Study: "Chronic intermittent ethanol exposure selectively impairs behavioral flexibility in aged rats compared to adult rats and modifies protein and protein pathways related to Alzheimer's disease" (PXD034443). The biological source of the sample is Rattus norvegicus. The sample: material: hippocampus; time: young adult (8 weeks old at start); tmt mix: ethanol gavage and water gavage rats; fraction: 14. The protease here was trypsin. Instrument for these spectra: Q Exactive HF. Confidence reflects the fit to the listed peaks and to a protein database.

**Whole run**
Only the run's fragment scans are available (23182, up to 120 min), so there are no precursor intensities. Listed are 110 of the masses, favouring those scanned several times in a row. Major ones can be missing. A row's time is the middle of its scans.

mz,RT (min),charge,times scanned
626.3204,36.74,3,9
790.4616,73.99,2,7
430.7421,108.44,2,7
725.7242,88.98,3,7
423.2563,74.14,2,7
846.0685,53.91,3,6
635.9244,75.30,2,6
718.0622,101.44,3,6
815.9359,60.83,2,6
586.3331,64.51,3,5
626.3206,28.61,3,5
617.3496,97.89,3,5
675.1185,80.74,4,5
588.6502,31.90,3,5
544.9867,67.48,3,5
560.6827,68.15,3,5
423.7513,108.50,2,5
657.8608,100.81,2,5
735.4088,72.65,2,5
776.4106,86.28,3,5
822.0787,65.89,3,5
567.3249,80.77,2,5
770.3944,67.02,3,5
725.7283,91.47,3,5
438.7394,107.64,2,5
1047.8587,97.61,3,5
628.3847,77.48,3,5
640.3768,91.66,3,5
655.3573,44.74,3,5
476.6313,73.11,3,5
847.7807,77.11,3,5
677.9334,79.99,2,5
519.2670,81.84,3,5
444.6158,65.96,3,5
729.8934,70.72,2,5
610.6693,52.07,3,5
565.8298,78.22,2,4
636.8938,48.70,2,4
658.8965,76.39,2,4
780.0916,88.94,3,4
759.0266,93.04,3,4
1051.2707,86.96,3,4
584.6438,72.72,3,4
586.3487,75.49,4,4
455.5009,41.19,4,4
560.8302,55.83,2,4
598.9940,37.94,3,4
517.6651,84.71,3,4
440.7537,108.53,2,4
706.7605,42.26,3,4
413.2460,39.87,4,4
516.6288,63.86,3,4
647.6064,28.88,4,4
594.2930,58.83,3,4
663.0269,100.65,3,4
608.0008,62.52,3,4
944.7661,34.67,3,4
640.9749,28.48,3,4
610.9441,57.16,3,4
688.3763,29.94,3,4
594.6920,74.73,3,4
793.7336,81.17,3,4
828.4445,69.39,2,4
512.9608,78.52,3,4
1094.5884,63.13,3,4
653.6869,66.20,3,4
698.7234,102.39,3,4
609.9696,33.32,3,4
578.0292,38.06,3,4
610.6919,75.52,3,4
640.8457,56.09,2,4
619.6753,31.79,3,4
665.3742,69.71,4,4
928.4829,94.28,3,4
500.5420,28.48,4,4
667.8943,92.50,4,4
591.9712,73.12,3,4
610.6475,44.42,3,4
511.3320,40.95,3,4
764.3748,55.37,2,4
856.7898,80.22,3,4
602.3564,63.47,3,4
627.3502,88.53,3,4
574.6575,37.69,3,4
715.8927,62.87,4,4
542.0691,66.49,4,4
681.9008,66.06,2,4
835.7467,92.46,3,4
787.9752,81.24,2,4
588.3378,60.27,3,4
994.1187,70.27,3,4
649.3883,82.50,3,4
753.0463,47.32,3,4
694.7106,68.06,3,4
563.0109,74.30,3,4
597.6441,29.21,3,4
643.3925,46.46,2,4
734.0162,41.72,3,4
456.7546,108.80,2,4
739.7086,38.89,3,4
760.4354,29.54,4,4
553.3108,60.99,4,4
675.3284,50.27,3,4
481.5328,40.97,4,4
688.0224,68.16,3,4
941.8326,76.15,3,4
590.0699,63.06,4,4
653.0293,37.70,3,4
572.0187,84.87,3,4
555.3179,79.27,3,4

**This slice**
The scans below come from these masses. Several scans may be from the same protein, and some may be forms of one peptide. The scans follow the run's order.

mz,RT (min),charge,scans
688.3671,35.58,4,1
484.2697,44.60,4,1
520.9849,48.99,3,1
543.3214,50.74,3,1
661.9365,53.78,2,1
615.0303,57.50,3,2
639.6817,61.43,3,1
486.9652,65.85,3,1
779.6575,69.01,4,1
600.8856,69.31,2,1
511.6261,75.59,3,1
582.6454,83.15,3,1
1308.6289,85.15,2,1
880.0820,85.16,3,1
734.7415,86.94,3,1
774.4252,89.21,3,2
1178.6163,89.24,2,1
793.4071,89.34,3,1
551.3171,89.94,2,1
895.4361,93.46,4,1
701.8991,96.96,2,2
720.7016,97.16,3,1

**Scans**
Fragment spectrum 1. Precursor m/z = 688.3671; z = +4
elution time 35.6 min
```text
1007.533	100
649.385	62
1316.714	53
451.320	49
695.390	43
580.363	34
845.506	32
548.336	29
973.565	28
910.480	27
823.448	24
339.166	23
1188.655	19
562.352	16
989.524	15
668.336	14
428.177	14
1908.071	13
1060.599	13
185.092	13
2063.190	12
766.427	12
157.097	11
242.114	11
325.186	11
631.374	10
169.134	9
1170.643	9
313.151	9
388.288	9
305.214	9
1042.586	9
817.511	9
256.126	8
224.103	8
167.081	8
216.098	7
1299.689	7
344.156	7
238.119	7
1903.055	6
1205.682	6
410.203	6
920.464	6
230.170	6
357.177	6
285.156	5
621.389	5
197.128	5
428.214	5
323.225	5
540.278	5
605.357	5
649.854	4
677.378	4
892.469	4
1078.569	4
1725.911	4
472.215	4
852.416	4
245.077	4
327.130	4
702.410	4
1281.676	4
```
Annotated peaks: [(451.320, "y1"), (580.363, "y2"), (695.390, "y3"), (766.427, "y4"), (823.448, "y5"), (910.480, "y6"), (1007.533, "y7"), (1078.569, "y8"), (548.336, "b2"), (649.385, "b3"), (845.506, "b5"), (973.565, "b6"), (1060.599, "b7"), (1188.655, "b8"), (1316.714, "b9"), (562.352, "y2-H2O"), (677.378, "y3-H2O"), (892.469, "y6-H2O"), (989.524, "y7-H2O"), (631.374, "b3-H2O"), (1042.586, "b7-H2O"), (1170.643, "b8-H2O"), (1299.689, "b9-NH3"), (649.854, "b9-H2O++"), (1725.911, "b14-H2O"), (621.389, "a3"), (817.511, "a5"), (157.097, "internal PS-CO"), (167.081, "internal PS-H2O"), (169.134, "internal PV-CO"), (185.092, "internal PS"), (197.128, "internal PV"), (216.098, "internal QS"), (224.103, "internal PSG-H2O"), (242.114, "internal PSG"), (245.077, "internal DE"), (313.151, "internal QPS"), (325.186, "internal PVQ"), (344.156, "internal QSQ"), (357.177, "internal PSAT"), (428.177, "internal PSGAD"), (428.214, "internal PSATA"), (472.215, "internal QSQQ"), (540.278, "internal PVQSQ"), (668.336, "internal PVQSQQ"), (305.214, "tag ion")]
Best hit: DK(+304.21)TPVQSQQPSATAPSGADEK(+304.21), probability 99%
From: 26S proteasome non-ATPase regulatory subunit 2 (Psmd2, Q4FZT9)

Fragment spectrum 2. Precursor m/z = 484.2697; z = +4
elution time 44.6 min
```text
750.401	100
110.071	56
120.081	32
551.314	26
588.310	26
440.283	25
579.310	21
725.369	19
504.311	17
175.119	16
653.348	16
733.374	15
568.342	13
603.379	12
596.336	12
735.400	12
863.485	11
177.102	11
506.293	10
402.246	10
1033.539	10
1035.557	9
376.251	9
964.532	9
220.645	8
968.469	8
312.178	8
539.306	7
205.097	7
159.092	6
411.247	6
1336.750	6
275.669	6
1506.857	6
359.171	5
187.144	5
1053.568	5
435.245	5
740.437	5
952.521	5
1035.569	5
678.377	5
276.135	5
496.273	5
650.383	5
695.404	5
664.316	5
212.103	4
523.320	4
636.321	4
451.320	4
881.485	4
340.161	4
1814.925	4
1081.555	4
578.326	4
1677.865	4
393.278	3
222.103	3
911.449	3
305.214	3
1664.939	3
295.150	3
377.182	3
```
Annotated peaks: [(175.119, "y1"), (312.178, "y2"), (411.247, "y3"), (539.306, "y4"), (653.348, "y5"), (750.401, "y6"), (863.485, "y7"), (964.532, "y8"), (1035.569, "y9"), (596.336, "b2"), (695.404, "b3"), (295.150, "y2-NH3"), (636.321, "y5-NH3"), (733.374, "y6-NH3"), (578.326, "b2-H2O"), (579.310, "b2-NH3"), (678.377, "b3-NH3"), (735.400, "b4-NH3"), (881.485, "b5-H2O"), (952.521, "b6-H2O"), (1053.568, "b7-H2O"), (568.342, "a2"), (177.102, "internal GF-CO"), (205.097, "internal GF"), (212.103, "internal PN"), (276.135, "internal GFA"), (340.161, "internal PNQ"), (377.182, "internal GFAT"), (110.071, "H immonium"), (120.081, "F immonium"), (305.214, "tag ion")]
Best hit: (+304.21)-QYVGFATLPNQVHR, probability 99%
From: Septin-5 (Septin5, Q9JJM9)

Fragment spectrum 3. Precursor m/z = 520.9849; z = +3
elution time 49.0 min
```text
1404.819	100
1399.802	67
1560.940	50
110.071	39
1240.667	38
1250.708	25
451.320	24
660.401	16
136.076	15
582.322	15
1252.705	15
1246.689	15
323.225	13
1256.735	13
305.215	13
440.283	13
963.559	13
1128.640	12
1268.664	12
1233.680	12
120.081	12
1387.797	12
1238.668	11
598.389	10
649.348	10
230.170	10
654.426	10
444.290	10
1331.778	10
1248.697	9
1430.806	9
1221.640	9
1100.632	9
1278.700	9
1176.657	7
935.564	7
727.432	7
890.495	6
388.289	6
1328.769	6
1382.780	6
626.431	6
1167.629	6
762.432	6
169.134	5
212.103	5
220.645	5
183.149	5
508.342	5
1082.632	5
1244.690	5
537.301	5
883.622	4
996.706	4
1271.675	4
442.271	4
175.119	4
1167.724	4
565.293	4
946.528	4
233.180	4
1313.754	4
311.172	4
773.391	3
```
Annotated peaks: [(451.320, "y1"), (598.389, "y2"), (727.432, "y3"), (890.495, "y4"), (1100.632, "y6"), (963.559, "b5"), (654.426, "b3-NH3"), (946.528, "b5-NH3"), (935.564, "a5"), (1560.940, "precursor"), (120.081, "F immonium"), (136.076, "Y immonium"), (305.215, "tag ion")]
Best hit: (+304.21)-RPIYEFK(+304.21), probability 90%
From: BTB/POZ domain-containing protein KCTD7 (Kctd7, B1WC97)

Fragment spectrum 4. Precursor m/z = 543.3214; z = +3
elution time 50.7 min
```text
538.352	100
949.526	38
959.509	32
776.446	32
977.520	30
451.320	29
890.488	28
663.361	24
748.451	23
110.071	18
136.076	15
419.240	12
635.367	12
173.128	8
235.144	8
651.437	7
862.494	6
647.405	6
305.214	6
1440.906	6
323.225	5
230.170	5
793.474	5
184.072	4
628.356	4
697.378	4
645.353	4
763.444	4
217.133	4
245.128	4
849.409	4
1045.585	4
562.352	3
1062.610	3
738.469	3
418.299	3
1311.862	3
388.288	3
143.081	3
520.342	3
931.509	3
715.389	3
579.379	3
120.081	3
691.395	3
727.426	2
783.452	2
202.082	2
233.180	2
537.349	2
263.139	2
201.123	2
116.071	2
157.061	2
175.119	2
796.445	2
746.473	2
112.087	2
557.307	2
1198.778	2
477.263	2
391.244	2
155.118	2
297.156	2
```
Annotated peaks: [(451.320, "y1"), (538.352, "y2"), (651.437, "y3"), (738.469, "y4"), (263.139, "b2"), (419.240, "b3"), (663.361, "b5"), (776.446, "b6"), (890.488, "b7"), (977.520, "b8"), (520.342, "y2-H2O"), (245.128, "b2-H2O"), (645.353, "b5-H2O"), (959.509, "b8-H2O"), (235.144, "a2"), (391.244, "a3"), (635.367, "a5"), (748.451, "a6"), (862.494, "a7"), (949.526, "a8"), (173.128, "internal SI-CO"), (184.072, "internal NS-H2O"), (201.123, "internal SI"), (202.082, "internal NS"), (112.087, "R-NH3 immonium"), (120.081, "F immonium"), (136.076, "Y immonium"), (305.214, "tag ion")]
Best hit: YVRPFLNSISK(+304.21), probability 99%
From: 26S proteasome non-ATPase regulatory subunit 11 (Psmd11, F1LMZ8)

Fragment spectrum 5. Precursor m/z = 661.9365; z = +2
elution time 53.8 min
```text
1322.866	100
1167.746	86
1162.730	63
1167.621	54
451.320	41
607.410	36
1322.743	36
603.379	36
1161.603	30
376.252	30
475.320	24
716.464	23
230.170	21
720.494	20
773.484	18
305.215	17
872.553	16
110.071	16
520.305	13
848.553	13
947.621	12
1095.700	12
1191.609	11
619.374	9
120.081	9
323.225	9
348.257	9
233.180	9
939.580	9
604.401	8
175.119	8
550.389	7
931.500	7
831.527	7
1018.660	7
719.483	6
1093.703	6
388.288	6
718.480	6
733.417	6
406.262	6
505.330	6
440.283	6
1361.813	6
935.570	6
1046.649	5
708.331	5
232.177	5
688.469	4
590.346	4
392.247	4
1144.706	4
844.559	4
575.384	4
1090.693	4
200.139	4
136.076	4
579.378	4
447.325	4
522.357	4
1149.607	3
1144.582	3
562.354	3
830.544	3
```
Annotated peaks: [(451.320, "y1"), (550.389, "y2"), (607.410, "y3"), (720.494, "y4"), (848.553, "y5"), (947.621, "y6"), (376.252, "b1"), (475.320, "b2"), (603.379, "b3"), (716.464, "b4"), (773.484, "b5"), (872.553, "b6"), (831.527, "y5-NH3"), (348.257, "a1"), (447.325, "a2"), (575.384, "a3"), (688.469, "a4"), (844.559, "a6"), (1322.866, "precursor"), (305.215, "tag ion")]
Best hit: (+304.21)-AVQIGVK(+304.21), probability 99%
From: Deoxyribonuclease TATDN1 (Tatdn1, A0A8I6AHP3)

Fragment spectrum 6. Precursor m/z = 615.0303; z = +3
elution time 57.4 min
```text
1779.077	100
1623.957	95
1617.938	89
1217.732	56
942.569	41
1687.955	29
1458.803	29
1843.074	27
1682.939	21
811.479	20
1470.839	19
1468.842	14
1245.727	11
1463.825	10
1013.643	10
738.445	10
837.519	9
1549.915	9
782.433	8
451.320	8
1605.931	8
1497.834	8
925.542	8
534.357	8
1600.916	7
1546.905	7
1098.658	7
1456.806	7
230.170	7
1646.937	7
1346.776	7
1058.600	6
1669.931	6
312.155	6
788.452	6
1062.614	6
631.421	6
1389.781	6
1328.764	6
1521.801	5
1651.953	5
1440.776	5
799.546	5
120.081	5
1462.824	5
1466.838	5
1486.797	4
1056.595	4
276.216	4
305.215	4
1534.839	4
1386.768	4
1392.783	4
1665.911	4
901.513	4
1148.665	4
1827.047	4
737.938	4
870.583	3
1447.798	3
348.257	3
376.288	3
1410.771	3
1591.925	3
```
Annotated peaks: [(451.320, "y1"), (901.513, "y5"), (631.421, "b3"), (942.569, "b6"), (1098.658, "b8"), (1245.727, "b9"), (534.357, "y2-CH4SO"), (738.445, "y4-CH4SO"), (837.519, "y5-CH4SO"), (1148.665, "y8-CH4SO"), (1463.825, "y10-H2O"), (925.542, "b6-NH3"), (1328.764, "b10-CH4SO"), (1217.732, "a9"), (1843.074, "precursor"), (120.081, "F immonium"), (305.215, "tag ion")]
Best hit: (+304.21)-GLRPVDVGFM(+15.99)K(+304.21), probability 50% or another sequence or form, probability 50%
From: Septin-5 (Septin5, Q9JJM9), if the peptide is right

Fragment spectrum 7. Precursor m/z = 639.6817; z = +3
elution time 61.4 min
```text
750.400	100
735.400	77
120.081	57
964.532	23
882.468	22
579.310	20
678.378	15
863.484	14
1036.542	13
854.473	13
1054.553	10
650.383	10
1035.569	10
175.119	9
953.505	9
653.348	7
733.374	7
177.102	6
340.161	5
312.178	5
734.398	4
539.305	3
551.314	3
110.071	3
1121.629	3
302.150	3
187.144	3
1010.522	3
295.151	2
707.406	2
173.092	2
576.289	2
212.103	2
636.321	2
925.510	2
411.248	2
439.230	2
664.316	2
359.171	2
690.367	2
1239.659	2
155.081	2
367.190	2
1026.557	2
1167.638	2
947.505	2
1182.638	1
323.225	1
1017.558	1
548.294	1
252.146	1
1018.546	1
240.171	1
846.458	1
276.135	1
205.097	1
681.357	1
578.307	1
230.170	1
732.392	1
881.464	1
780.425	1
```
Relative to scan 2, the neutral mass is about 17.03 Da lighter. Shared peaks include that scan's y2, y3, y4, y5, y6, y7, y8 and y9. Moved by the same mass: that scan's b2 to 579.310, b3 to 678.378.
Annotated peaks: [(175.119, "y1"), (312.178, "y2"), (411.248, "y3"), (539.305, "y4"), (653.348, "y5"), (750.400, "y6"), (863.484, "y7"), (964.532, "y8"), (1035.569, "y9"), (1182.638, "y10"), (1239.659, "y11"), (579.310, "b2"), (678.378, "b3"), (735.400, "b4"), (882.468, "b5"), (953.505, "b6"), (1054.553, "b7"), (1167.638, "b8"), (295.151, "y2-NH3"), (636.321, "y5-NH3"), (733.374, "y6-NH3"), (367.190, "y6-NH3++"), (846.458, "y7-NH3"), (947.505, "y8-NH3"), (1017.558, "y9-H2O"), (1018.546, "y9-NH3"), (1036.542, "b7-H2O"), (551.314, "a2"), (650.383, "a3"), (707.406, "a4"), (854.473, "a5"), (925.510, "a6"), (1026.557, "a7"), (155.081, "internal AT-H2O"), (173.092, "internal AT"), (177.102, "internal GF-CO"), (205.097, "internal GF"), (212.103, "internal PN"), (276.135, "internal GFA"), (340.161, "internal PNQ"), (439.230, "internal PNQV"), (576.289, "internal PNQVH"), (110.071, "H immonium"), (120.081, "F immonium")]
Best hit: (+304.21)-Q(-17.03)YVGFATLPNQVHR, probability 75% or another sequence or form, probability 25%
From: Septin-5 (Septin5, Q9JJM9), if the peptide is right

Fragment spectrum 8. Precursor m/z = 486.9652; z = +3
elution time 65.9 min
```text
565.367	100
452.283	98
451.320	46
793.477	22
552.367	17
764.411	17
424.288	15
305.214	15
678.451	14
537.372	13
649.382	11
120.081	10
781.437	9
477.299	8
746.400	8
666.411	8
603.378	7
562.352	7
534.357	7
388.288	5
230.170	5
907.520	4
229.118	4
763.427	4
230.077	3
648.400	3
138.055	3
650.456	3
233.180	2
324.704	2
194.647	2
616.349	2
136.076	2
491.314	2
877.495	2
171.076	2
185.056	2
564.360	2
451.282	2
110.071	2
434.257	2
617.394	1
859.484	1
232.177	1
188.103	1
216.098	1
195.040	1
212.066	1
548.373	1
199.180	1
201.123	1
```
Annotated peaks: [(451.320, "y1"), (552.367, "y2"), (666.411, "y3"), (781.437, "y4"), (452.283, "b1"), (565.367, "b2"), (678.451, "b3"), (793.477, "b4"), (907.520, "b5"), (534.357, "y2-H2O"), (648.400, "y3-H2O"), (649.382, "y3-NH3"), (324.704, "y3-H2O++"), (763.427, "y4-H2O"), (764.411, "y4-NH3"), (877.495, "y5-NH3"), (424.288, "a1"), (537.372, "a2"), (650.456, "a3"), (188.103, "internal NT-CO"), (201.123, "internal ID-CO"), (216.098, "internal NT"), (229.118, "internal ID"), (230.077, "internal DN"), (120.081, "F immonium"), (305.214, "tag ion")]
Best hit: (+304.21)-FIIDNTK(+304.21), probability 90%

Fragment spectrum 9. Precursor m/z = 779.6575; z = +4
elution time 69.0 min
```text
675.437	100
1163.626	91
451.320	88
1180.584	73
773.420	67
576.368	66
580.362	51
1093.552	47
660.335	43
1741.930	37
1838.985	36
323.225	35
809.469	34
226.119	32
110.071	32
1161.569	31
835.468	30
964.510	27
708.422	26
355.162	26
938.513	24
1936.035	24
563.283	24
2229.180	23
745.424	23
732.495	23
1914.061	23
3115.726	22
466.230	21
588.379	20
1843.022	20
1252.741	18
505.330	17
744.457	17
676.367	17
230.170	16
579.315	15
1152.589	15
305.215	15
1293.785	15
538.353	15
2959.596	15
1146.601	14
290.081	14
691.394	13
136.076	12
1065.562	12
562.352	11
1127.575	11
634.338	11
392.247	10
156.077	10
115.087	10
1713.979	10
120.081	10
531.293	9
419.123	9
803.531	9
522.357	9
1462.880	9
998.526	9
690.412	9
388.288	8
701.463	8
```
Annotated peaks: [(451.320, "y1"), (580.362, "y2"), (708.422, "y3"), (809.469, "y4"), (938.513, "y5"), (1163.626, "y7"), (1741.930, "y13"), (1838.985, "y14"), (1936.035, "y15"), (392.247, "b1"), (505.330, "b2"), (576.368, "b3"), (675.437, "b4"), (835.468, "b5"), (964.510, "b6"), (1093.552, "b7"), (1180.584, "b8"), (562.352, "y2-H2O"), (690.412, "y3-H2O"), (691.394, "y3-NH3"), (1146.601, "y7-NH3"), (1065.562, "a7"), (1152.589, "a8"), (226.119, "internal PQ"), (290.081, "internal C(+57.02)E"), (355.162, "internal PQE"), (419.123, "internal C(+57.02)EE"), (466.230, "internal PPAAE"), (531.293, "internal PPPPAA"), (563.283, "internal PPPAAE"), (579.315, "internal PPAAEI"), (305.215, "tag ion")]
Best hit: (+304.21)-SLAVC(+57.02)EESPPPPAAEIPQETQEK(+304.21), probability 99%
From: R3H domain containing 1 (R3hdm1, F1LNT3)

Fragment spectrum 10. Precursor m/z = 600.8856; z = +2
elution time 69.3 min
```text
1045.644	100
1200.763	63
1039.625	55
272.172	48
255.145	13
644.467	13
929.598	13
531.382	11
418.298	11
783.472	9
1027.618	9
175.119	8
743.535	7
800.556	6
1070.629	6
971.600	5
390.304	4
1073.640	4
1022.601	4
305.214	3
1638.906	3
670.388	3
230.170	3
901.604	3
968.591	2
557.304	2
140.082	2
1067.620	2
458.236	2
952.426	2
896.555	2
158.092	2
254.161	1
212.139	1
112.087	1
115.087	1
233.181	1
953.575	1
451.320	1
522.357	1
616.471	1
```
Annotated peaks: [(175.119, "y1"), (272.172, "y2"), (458.236, "y4"), (557.304, "y5"), (670.388, "y6"), (783.472, "y7"), (418.298, "b1"), (531.382, "b2"), (644.467, "b3"), (743.535, "b4"), (800.556, "b5"), (929.598, "b6"), (158.092, "y1-NH3"), (254.161, "y2-H2O"), (255.145, "y2-NH3"), (390.304, "a1"), (616.471, "a3"), (901.604, "a6"), (1200.763, "precursor"), (112.087, "R-NH3 immonium"), (305.214, "tag ion")]
Best hit: (+304.21)-ILLVGEPR, probability 99%
From: Mitochondrial Rho GTPase (Rhot1, A1L1L6)

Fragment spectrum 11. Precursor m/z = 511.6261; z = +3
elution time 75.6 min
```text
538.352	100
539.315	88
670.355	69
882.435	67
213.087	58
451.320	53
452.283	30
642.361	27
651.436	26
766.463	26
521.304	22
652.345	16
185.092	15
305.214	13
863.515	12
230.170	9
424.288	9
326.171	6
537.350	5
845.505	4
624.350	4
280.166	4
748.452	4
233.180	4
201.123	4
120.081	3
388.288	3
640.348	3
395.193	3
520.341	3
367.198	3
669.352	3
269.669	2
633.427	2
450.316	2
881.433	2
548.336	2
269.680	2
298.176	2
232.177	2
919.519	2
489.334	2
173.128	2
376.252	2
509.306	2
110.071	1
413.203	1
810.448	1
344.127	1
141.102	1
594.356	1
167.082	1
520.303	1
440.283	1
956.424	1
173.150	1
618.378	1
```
Annotated peaks: [(451.320, "y1"), (538.352, "y2"), (269.680, "y2++"), (651.436, "y3"), (766.463, "y4"), (863.515, "y5"), (452.283, "b1"), (539.315, "b2"), (670.355, "b3"), (882.435, "b5"), (520.341, "y2-H2O"), (633.427, "y3-H2O"), (748.452, "y4-H2O"), (845.505, "y5-H2O"), (521.304, "b2-H2O"), (652.345, "b3-H2O"), (424.288, "a1"), (642.361, "a3"), (173.128, "internal LS-CO"), (185.092, "internal PD-CO"), (201.123, "internal LS"), (213.087, "internal PD"), (326.171, "internal PDL"), (344.127, "internal MPD"), (413.203, "internal PDLS"), (120.081, "F immonium"), (305.214, "tag ion")]
Best hit: (+304.21)-FSMPDLSK(+304.21), probability 99%
From: Prickle planar cell polarity protein 2 (Prickle2, A0ABK0LLG8)

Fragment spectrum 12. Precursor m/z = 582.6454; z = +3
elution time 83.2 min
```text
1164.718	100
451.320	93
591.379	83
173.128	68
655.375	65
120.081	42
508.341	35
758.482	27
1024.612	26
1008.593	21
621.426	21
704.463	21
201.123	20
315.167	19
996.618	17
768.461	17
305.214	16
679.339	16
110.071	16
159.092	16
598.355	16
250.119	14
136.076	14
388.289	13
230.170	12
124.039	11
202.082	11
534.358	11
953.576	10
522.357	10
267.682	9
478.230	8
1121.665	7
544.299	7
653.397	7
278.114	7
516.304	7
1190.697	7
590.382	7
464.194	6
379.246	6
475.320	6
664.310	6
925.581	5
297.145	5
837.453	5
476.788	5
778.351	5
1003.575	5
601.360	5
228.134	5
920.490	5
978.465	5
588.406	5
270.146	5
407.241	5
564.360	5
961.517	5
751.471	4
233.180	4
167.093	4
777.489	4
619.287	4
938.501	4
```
Annotated peaks: [(451.320, "y1"), (598.355, "y2"), (655.375, "y3"), (768.461, "y4"), (201.123, "b2"), (315.167, "b3"), (478.230, "b4"), (664.310, "b5"), (978.465, "b8"), (534.358, "y2-CH4SO"), (591.379, "y3-CH4SO"), (704.463, "y4-CH4SO"), (173.128, "a2"), (464.194, "internal NYW"), (136.076, "Y immonium"), (159.092, "W immonium"), (305.214, "tag ion")]
Best hit: SLNYWSNLLGM(+15.99)K(+304.21), probability 99%
From: Glyoxalase domain-containing protein 4 (Glod4, Q5I0D1)

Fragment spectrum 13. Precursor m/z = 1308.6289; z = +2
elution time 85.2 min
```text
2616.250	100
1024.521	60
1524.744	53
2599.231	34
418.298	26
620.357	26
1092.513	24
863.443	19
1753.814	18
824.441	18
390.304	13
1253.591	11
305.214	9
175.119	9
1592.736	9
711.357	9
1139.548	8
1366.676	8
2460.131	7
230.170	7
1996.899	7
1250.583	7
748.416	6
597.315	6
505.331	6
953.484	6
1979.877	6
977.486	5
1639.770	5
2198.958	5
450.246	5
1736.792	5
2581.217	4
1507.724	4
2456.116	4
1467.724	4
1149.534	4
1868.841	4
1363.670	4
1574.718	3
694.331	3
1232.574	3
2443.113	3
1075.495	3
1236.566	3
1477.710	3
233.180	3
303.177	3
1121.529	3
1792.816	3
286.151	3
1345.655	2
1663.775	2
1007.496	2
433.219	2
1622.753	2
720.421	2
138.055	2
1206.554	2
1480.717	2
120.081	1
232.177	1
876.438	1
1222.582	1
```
Annotated peaks: [(175.119, "y1"), (303.177, "y2"), (450.246, "y3"), (597.315, "y4"), (711.357, "y5"), (824.441, "y6"), (953.484, "y7"), (1024.521, "y8"), (1139.548, "y9"), (1253.591, "y10"), (1366.676, "y11"), (1467.724, "y12"), (1524.744, "y13"), (1639.770, "y14"), (1753.814, "y15"), (1868.841, "y16"), (1996.899, "y17"), (2198.958, "y19"), (418.298, "b1"), (505.331, "b2"), (620.357, "b3"), (748.416, "b4"), (863.443, "b5"), (977.486, "b6"), (1092.513, "b7"), (1149.534, "b8"), (1250.583, "b9"), (1363.670, "b10"), (1477.710, "b11"), (1592.736, "b12"), (1663.775, "b13"), (1792.816, "b14"), (286.151, "y2-NH3"), (433.219, "y3-NH3"), (694.331, "y5-NH3"), (1007.496, "y8-NH3"), (1121.529, "y9-H2O"), (1236.566, "y10-NH3"), (1507.724, "y13-NH3"), (1622.753, "y14-NH3"), (1736.792, "y15-NH3"), (1979.877, "y17-NH3"), (1075.495, "b7-NH3"), (1232.574, "b9-H2O"), (1345.655, "b10-H2O"), (1574.718, "b12-H2O"), (390.304, "a1"), (720.421, "a4"), (1222.582, "a9"), (2616.250, "precursor"), (120.081, "F immonium"), (305.214, "tag ion")]
Best hit: (+304.21)-ISDQDNDGTLNDAELNFFQR, probability 99%
From: Mitochondrial Rho GTPase (Rhot1, A1L1L6)

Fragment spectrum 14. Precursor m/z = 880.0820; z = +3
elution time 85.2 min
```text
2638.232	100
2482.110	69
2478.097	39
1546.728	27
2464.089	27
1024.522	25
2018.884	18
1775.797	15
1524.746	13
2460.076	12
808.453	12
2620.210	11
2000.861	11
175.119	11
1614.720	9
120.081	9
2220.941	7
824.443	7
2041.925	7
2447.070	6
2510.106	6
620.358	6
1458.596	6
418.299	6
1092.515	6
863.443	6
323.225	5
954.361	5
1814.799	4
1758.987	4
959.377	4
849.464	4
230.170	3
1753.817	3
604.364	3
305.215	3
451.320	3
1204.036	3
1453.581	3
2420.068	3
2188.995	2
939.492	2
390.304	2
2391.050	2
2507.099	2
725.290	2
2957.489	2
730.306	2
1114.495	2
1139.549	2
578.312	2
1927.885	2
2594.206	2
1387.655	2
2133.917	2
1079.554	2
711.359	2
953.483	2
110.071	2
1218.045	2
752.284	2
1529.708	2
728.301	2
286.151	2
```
Relative to scan 13, this peptide measures about 21.98 Da heavier. Recurring here: scan 13's b5, y1, y5, y6, y7, y8, y9 and y13. Shifted by that mass: that scan's b7 to 1114.495, b12 to 1614.720, b14 to 1814.799, y15 to 1775.797, y17 to 2018.884.
Annotated peaks: [(175.119, "y1"), (711.359, "y5"), (824.443, "y6"), (953.483, "y7"), (1024.522, "y8"), (1139.549, "y9"), (1524.746, "y13"), (1775.797, "y15"), (2018.884, "y17"), (2133.917, "y18"), (2220.941, "y19"), (418.299, "b1"), (620.358, "b3"), (863.443, "b5"), (1114.495, "b7"), (1614.720, "b12"), (1814.799, "b14"), (1927.885, "b15"), (2041.925, "b16"), (2188.995, "b17"), (286.151, "y2-NH3"), (2000.861, "y17-H2O"), (390.304, "a1"), (2638.232, "precursor"), (120.081, "F immonium"), (305.215, "tag ion")]
Best hit: (+304.21)-ISDQDNDGTLNDAELNFFQR + a sodium ion in place of a proton (+21.982 Da) (site open), probability 90%
From: Mitochondrial Rho GTPase (Rhot1, A1L1L6)

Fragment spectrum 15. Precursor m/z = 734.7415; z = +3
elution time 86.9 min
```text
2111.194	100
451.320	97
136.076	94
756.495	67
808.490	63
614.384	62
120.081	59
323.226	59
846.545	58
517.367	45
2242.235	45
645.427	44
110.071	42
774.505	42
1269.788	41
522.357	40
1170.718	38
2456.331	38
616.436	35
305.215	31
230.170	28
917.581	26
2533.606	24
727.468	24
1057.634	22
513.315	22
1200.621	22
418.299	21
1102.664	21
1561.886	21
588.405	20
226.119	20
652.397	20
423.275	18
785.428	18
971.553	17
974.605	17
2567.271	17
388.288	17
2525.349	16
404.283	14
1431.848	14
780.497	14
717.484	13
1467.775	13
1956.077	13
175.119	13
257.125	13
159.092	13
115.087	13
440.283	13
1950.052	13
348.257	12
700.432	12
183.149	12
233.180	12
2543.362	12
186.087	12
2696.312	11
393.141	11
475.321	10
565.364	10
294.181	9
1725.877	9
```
Annotated peaks: [(451.320, "y1"), (614.384, "y2"), (727.468, "y3"), (418.299, "b1"), (517.367, "b2"), (588.405, "b3"), (645.427, "b4"), (808.490, "b5"), (971.553, "b6"), (1200.621, "b8"), (780.497, "a5"), (393.141, "internal YND"), (120.081, "F immonium"), (136.076, "Y immonium"), (305.215, "tag ion")]
Best hit: (+304.21)-LVAGYYNDFQIYK(+304.21), probability 99%
From: Methionine--tRNA ligase, mitochondrial (Mars2, D4A9V7)

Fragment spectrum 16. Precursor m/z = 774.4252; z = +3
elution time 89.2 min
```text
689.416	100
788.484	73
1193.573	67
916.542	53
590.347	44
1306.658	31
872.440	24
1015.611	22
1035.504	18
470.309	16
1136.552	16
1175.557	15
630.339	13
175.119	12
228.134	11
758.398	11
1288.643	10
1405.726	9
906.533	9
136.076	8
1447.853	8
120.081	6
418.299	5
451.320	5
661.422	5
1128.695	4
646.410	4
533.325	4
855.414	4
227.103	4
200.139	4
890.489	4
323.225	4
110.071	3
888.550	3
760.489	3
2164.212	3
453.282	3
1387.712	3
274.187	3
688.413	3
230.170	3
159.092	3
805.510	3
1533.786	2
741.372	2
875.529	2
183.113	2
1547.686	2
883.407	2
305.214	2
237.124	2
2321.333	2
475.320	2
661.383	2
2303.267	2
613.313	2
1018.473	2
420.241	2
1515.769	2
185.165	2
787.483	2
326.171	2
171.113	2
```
Annotated peaks: [(175.119, "y1"), (274.187, "y2"), (470.309, "y4"), (630.339, "y5"), (758.398, "y6"), (872.440, "y7"), (1035.504, "y8"), (1136.552, "y9"), (1193.573, "y10"), (1306.658, "y11"), (1405.726, "y12"), (1533.786, "y13"), (418.299, "b1"), (475.320, "b2"), (590.347, "b3"), (689.416, "b4"), (788.484, "b5"), (916.542, "b6"), (1015.611, "b7"), (1128.695, "b8"), (453.282, "y4-NH3"), (613.313, "y5-NH3"), (741.372, "y6-NH3"), (855.414, "y7-NH3"), (1018.473, "y8-NH3"), (1175.557, "y10-H2O"), (1288.643, "y11-H2O"), (1387.712, "y12-H2O"), (1515.769, "y13-H2O"), (661.422, "a4"), (760.489, "a5"), (888.550, "a6"), (171.113, "internal IG"), (200.139, "internal VQ-CO"), (228.134, "internal VQ"), (136.076, "Y immonium"), (305.214, "tag ion")]
Best hit: (+304.21)-LGDVVQVIGTYNQC(+57.02)PVVR, probability 99%
From: GH3 domain containing (Ghdc, D3ZX06)

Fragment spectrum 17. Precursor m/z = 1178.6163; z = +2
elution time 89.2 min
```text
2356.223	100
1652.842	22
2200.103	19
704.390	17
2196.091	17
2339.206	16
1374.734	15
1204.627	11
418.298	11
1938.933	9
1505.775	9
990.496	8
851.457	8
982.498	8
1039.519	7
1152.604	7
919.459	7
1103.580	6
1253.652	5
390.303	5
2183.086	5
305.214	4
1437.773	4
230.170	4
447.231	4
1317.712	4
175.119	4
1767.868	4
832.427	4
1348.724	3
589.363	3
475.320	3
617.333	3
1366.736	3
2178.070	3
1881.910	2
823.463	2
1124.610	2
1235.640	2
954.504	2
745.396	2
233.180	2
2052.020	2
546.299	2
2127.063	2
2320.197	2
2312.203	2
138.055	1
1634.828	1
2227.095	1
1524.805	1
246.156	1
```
Annotated peaks: [(175.119, "y1"), (246.156, "y2"), (447.231, "y4"), (546.299, "y5"), (617.333, "y6"), (745.396, "y7"), (832.427, "y8"), (919.459, "y9"), (990.496, "y10"), (1103.580, "y11"), (1204.627, "y12"), (1317.712, "y13"), (1374.734, "y14"), (1505.775, "y15"), (1652.842, "y16"), (1767.868, "y17"), (1881.910, "y18"), (1938.933, "y19"), (418.298, "b1"), (475.320, "b2"), (589.363, "b3"), (704.390, "b4"), (851.457, "b5"), (982.498, "b6"), (1039.519, "b7"), (1152.604, "b8"), (1253.652, "b9"), (1366.736, "b10"), (1437.773, "b11"), (1524.805, "b12"), (1634.828, "y16-H2O"), (1235.640, "b9-H2O"), (1348.724, "b10-H2O"), (390.303, "a1"), (823.463, "a5"), (954.504, "a6"), (1124.610, "a8"), (2356.223, "precursor"), (305.214, "tag ion")]
Best hit: (+304.21)-LGNDFMGLTLASSQAVSNAR, probability 99%
From: Glyoxalase domain-containing protein 4 (Glod4, Q5I0D1)

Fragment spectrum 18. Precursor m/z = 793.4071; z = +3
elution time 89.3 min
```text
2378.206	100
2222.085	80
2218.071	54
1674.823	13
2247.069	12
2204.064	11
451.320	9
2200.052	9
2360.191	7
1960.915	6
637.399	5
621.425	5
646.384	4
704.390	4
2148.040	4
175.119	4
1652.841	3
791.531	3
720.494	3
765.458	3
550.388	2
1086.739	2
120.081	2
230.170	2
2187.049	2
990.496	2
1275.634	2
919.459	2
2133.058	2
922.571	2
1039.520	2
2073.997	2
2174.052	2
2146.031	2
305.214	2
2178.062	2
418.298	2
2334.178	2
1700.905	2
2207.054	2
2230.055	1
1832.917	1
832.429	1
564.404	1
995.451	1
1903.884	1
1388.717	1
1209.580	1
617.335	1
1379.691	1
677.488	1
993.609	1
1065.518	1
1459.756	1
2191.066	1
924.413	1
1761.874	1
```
Annotated peaks: no ion series assigned
Best hit: unknown

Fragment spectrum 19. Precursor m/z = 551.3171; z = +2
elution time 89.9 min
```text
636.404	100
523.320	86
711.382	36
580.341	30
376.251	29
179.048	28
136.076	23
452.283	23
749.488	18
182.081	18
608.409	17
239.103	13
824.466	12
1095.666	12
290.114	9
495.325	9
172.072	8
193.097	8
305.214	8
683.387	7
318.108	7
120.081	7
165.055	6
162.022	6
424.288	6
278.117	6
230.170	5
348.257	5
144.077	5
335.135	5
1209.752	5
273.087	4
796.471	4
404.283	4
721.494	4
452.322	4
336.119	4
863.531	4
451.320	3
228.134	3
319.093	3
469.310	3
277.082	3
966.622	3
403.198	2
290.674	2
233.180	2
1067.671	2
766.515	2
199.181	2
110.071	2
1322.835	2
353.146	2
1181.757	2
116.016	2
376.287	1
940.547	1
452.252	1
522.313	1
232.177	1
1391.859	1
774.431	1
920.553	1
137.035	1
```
Annotated peaks: [(182.081, "y1"), (239.103, "y2"), (353.146, "y3"), (376.251, "b1"), (523.320, "b2"), (636.404, "b3"), (749.488, "b4"), (863.531, "b5"), (920.553, "b6"), (335.135, "y3-H2O"), (336.119, "y3-NH3"), (348.257, "a1"), (495.325, "a2"), (608.409, "a3"), (721.494, "a4"), (144.077, "internal NG-CO"), (172.072, "internal NG"), (228.134, "internal IN"), (120.081, "F immonium"), (136.076, "Y immonium"), (305.214, "tag ion")]
Best hit: (+304.21)-AFLINGY, probability 95%
From: Ankyrin repeat and sterile alpha motif domain-containing protein 1B (Anks1b, P0C6S7)

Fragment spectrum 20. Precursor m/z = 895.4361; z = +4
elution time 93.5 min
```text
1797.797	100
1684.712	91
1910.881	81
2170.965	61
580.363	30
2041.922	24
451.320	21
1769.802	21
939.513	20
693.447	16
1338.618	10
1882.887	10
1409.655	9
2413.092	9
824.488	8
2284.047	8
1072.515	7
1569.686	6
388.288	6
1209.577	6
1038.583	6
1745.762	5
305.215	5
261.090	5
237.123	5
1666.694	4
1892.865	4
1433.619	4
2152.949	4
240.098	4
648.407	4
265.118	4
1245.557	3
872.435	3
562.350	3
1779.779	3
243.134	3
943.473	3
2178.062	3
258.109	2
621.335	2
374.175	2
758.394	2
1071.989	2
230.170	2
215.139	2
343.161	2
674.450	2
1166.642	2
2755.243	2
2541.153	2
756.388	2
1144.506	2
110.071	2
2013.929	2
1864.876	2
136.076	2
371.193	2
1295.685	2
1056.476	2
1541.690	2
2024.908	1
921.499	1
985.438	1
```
Annotated peaks: [(451.320, "y1"), (580.363, "y2"), (693.447, "y3"), (824.488, "y4"), (939.513, "y5"), (1038.583, "y6"), (1166.642, "y7"), (1295.685, "y8"), (621.335, "b3"), (758.394, "b4"), (872.435, "b5"), (943.473, "b6"), (1072.515, "b7"), (1209.577, "b8"), (1338.618, "b9"), (1409.655, "b10"), (1569.686, "b11"), (1684.712, "b12"), (1797.797, "b13"), (1910.881, "b14"), (2041.922, "b15"), (2170.965, "b16"), (2284.047, "b17"), (2413.092, "b18"), (2541.153, "b19"), (2755.243, "b21"), (562.350, "y2-H2O"), (921.499, "y5-H2O"), (1666.694, "b12-H2O"), (1779.779, "b13-H2O"), (1892.865, "b14-H2O"), (2024.908, "b15-NH3"), (2152.949, "b16-H2O"), (1541.690, "a11"), (1769.802, "a13"), (1882.887, "a14"), (2013.929, "a15"), (215.139, "internal EI-CO"), (240.098, "internal EQ-H2O"), (243.134, "internal EI"), (258.109, "internal EQ"), (261.090, "internal ME"), (343.161, "internal QVD"), (371.193, "internal IEQ"), (374.175, "internal LME"), (110.071, "H immonium"), (305.215, "tag ion")]
Best hit: (+304.21)-NMAHNAEHEAC(+57.02)DLLMEIEQVDMLEK(+304.21), probability 99%
From: 26S proteasome non-ATPase regulatory subunit 2 (Psmd2, Q4FZT9)

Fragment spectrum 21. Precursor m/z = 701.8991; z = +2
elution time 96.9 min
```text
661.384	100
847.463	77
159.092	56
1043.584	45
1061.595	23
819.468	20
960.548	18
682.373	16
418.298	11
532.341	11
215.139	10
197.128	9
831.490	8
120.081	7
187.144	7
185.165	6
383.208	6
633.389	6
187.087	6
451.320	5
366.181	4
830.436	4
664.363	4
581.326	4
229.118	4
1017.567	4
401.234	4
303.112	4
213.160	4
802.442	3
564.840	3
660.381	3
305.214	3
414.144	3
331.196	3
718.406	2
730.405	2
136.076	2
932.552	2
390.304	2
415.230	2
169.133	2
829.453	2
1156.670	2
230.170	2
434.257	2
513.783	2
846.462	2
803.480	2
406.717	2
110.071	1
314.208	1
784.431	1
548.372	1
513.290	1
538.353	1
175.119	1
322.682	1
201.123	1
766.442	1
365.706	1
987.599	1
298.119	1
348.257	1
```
Annotated peaks: no ion series assigned
Best hit: unknown

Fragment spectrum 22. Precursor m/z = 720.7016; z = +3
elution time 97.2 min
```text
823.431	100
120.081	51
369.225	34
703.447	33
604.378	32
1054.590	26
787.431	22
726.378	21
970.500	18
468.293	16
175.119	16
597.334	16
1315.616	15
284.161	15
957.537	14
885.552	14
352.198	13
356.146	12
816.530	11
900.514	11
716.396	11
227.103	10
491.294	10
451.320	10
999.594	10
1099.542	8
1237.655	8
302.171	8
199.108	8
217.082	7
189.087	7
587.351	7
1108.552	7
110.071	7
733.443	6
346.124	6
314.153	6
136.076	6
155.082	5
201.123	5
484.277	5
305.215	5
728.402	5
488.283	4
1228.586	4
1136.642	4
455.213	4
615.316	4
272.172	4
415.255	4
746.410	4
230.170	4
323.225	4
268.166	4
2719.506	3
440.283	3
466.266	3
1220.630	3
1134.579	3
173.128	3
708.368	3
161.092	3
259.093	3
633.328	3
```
Annotated peaks: [(175.119, "y1"), (272.172, "y2"), (369.225, "y3"), (468.293, "y4"), (597.334, "y5"), (726.378, "y6"), (823.431, "y7"), (970.500, "y8"), (1099.542, "y9"), (1228.586, "y10"), (1315.616, "y11"), (189.087, "b2"), (302.171, "b3"), (415.255, "b4"), (633.328, "b6"), (746.410, "b7"), (352.198, "y3-NH3"), (708.368, "y6-H2O"), (284.161, "b3-H2O"), (615.316, "b6-H2O"), (728.402, "b7-H2O"), (161.092, "a2"), (173.128, "internal SL-CO"), (199.108, "internal PE-CO"), (201.123, "internal SL"), (217.082, "internal SE"), (227.103, "internal PE"), (259.093, "internal EE"), (346.124, "internal SEE"), (356.146, "internal PEE"), (455.213, "internal PEEV"), (120.081, "F immonium")]
Best hit: TSLIMSLVSEEFPEEVPPR, probability 99%
From: Mitochondrial Rho GTPase (Rhot1, A1L1L6)

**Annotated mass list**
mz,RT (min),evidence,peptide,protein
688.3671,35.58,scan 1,DK(+304.21)TPVQSQQPSATAPSGADEK(+304.21),Psmd2
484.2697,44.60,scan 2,(+304.21)-QYVGFATLPNQVHR,Septin5
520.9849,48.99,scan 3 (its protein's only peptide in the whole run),(+304.21)-RPIYEFK(+304.21),Kctd7 (rests on one peptide)
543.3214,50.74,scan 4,YVRPFLNSISK(+304.21),Psmd11
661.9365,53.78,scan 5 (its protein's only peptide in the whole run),(+304.21)-AVQIGVK(+304.21),Tatdn1 (rests on one peptide)
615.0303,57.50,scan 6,(+304.21)-GLRPVDVGFM(+15.99)K(+304.21) (uncertain),"Septin5, if the peptide is right"
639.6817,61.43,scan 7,(+304.21)-Q(-17.03)YVGFATLPNQVHR (uncertain),"Septin5, if the peptide is right"
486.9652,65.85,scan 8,(+304.21)-FIIDNTK(+304.21),-
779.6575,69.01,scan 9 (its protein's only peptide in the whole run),(+304.21)-SLAVC(+57.02)EESPPPPAAEIPQETQEK(+304.21),R3hdm1 (rests on one peptide)
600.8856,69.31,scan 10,(+304.21)-ILLVGEPR,Rhot1
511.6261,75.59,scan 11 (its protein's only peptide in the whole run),(+304.21)-FSMPDLSK(+304.21),Prickle2 (rests on one peptide)
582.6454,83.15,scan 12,SLNYWSNLLGM(+15.99)K(+304.21),Glod4
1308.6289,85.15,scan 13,(+304.21)-ISDQDNDGTLNDAELNFFQR,Rhot1
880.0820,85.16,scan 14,"(+304.21)-ISDQDNDGTLNDAELNFFQR, carrying a sodium ion in place of a proton (+21.982 Da) at an undetermined site",Rhot1
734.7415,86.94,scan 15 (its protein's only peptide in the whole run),(+304.21)-LVAGYYNDFQIYK(+304.21),Mars2 (rests on one peptide)
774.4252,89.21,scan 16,(+304.21)-LGDVVQVIGTYNQC(+57.02)PVVR,Ghdc
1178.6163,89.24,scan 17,(+304.21)-LGNDFMGLTLASSQAVSNAR,Glod4
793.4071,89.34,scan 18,no label,-
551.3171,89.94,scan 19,(+304.21)-AFLINGY,Anks1b
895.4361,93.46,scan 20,(+304.21)-NMAHNAEHEAC(+57.02)DLLMEIEQVDMLEK(+304.21),Psmd2
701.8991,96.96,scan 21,no label,-
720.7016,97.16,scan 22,TSLIMSLVSEEFPEEVPPR,Rhot1

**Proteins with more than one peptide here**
- Scans 1 and 20: 2 peptides of 26S proteasome non-ATPase regulatory subunit 2 (Psmd2, Q4FZT9). These scans cover residues 7-27 and 195-219 of its 908 residues.
- Scans 10, 13, 14 and 22: 3 peptides of Mitochondrial Rho GTPase (Rhot1, A1L1L6). These scans cover residues 20-27, 31-49 and 208-227 of its 631 residues.
- Scans 12 and 17: 2 peptides of Glyoxalase domain-containing protein 4 (Glod4, Q5I0D1). These scans cover residues 82-101 and 151-162 of its 298 residues.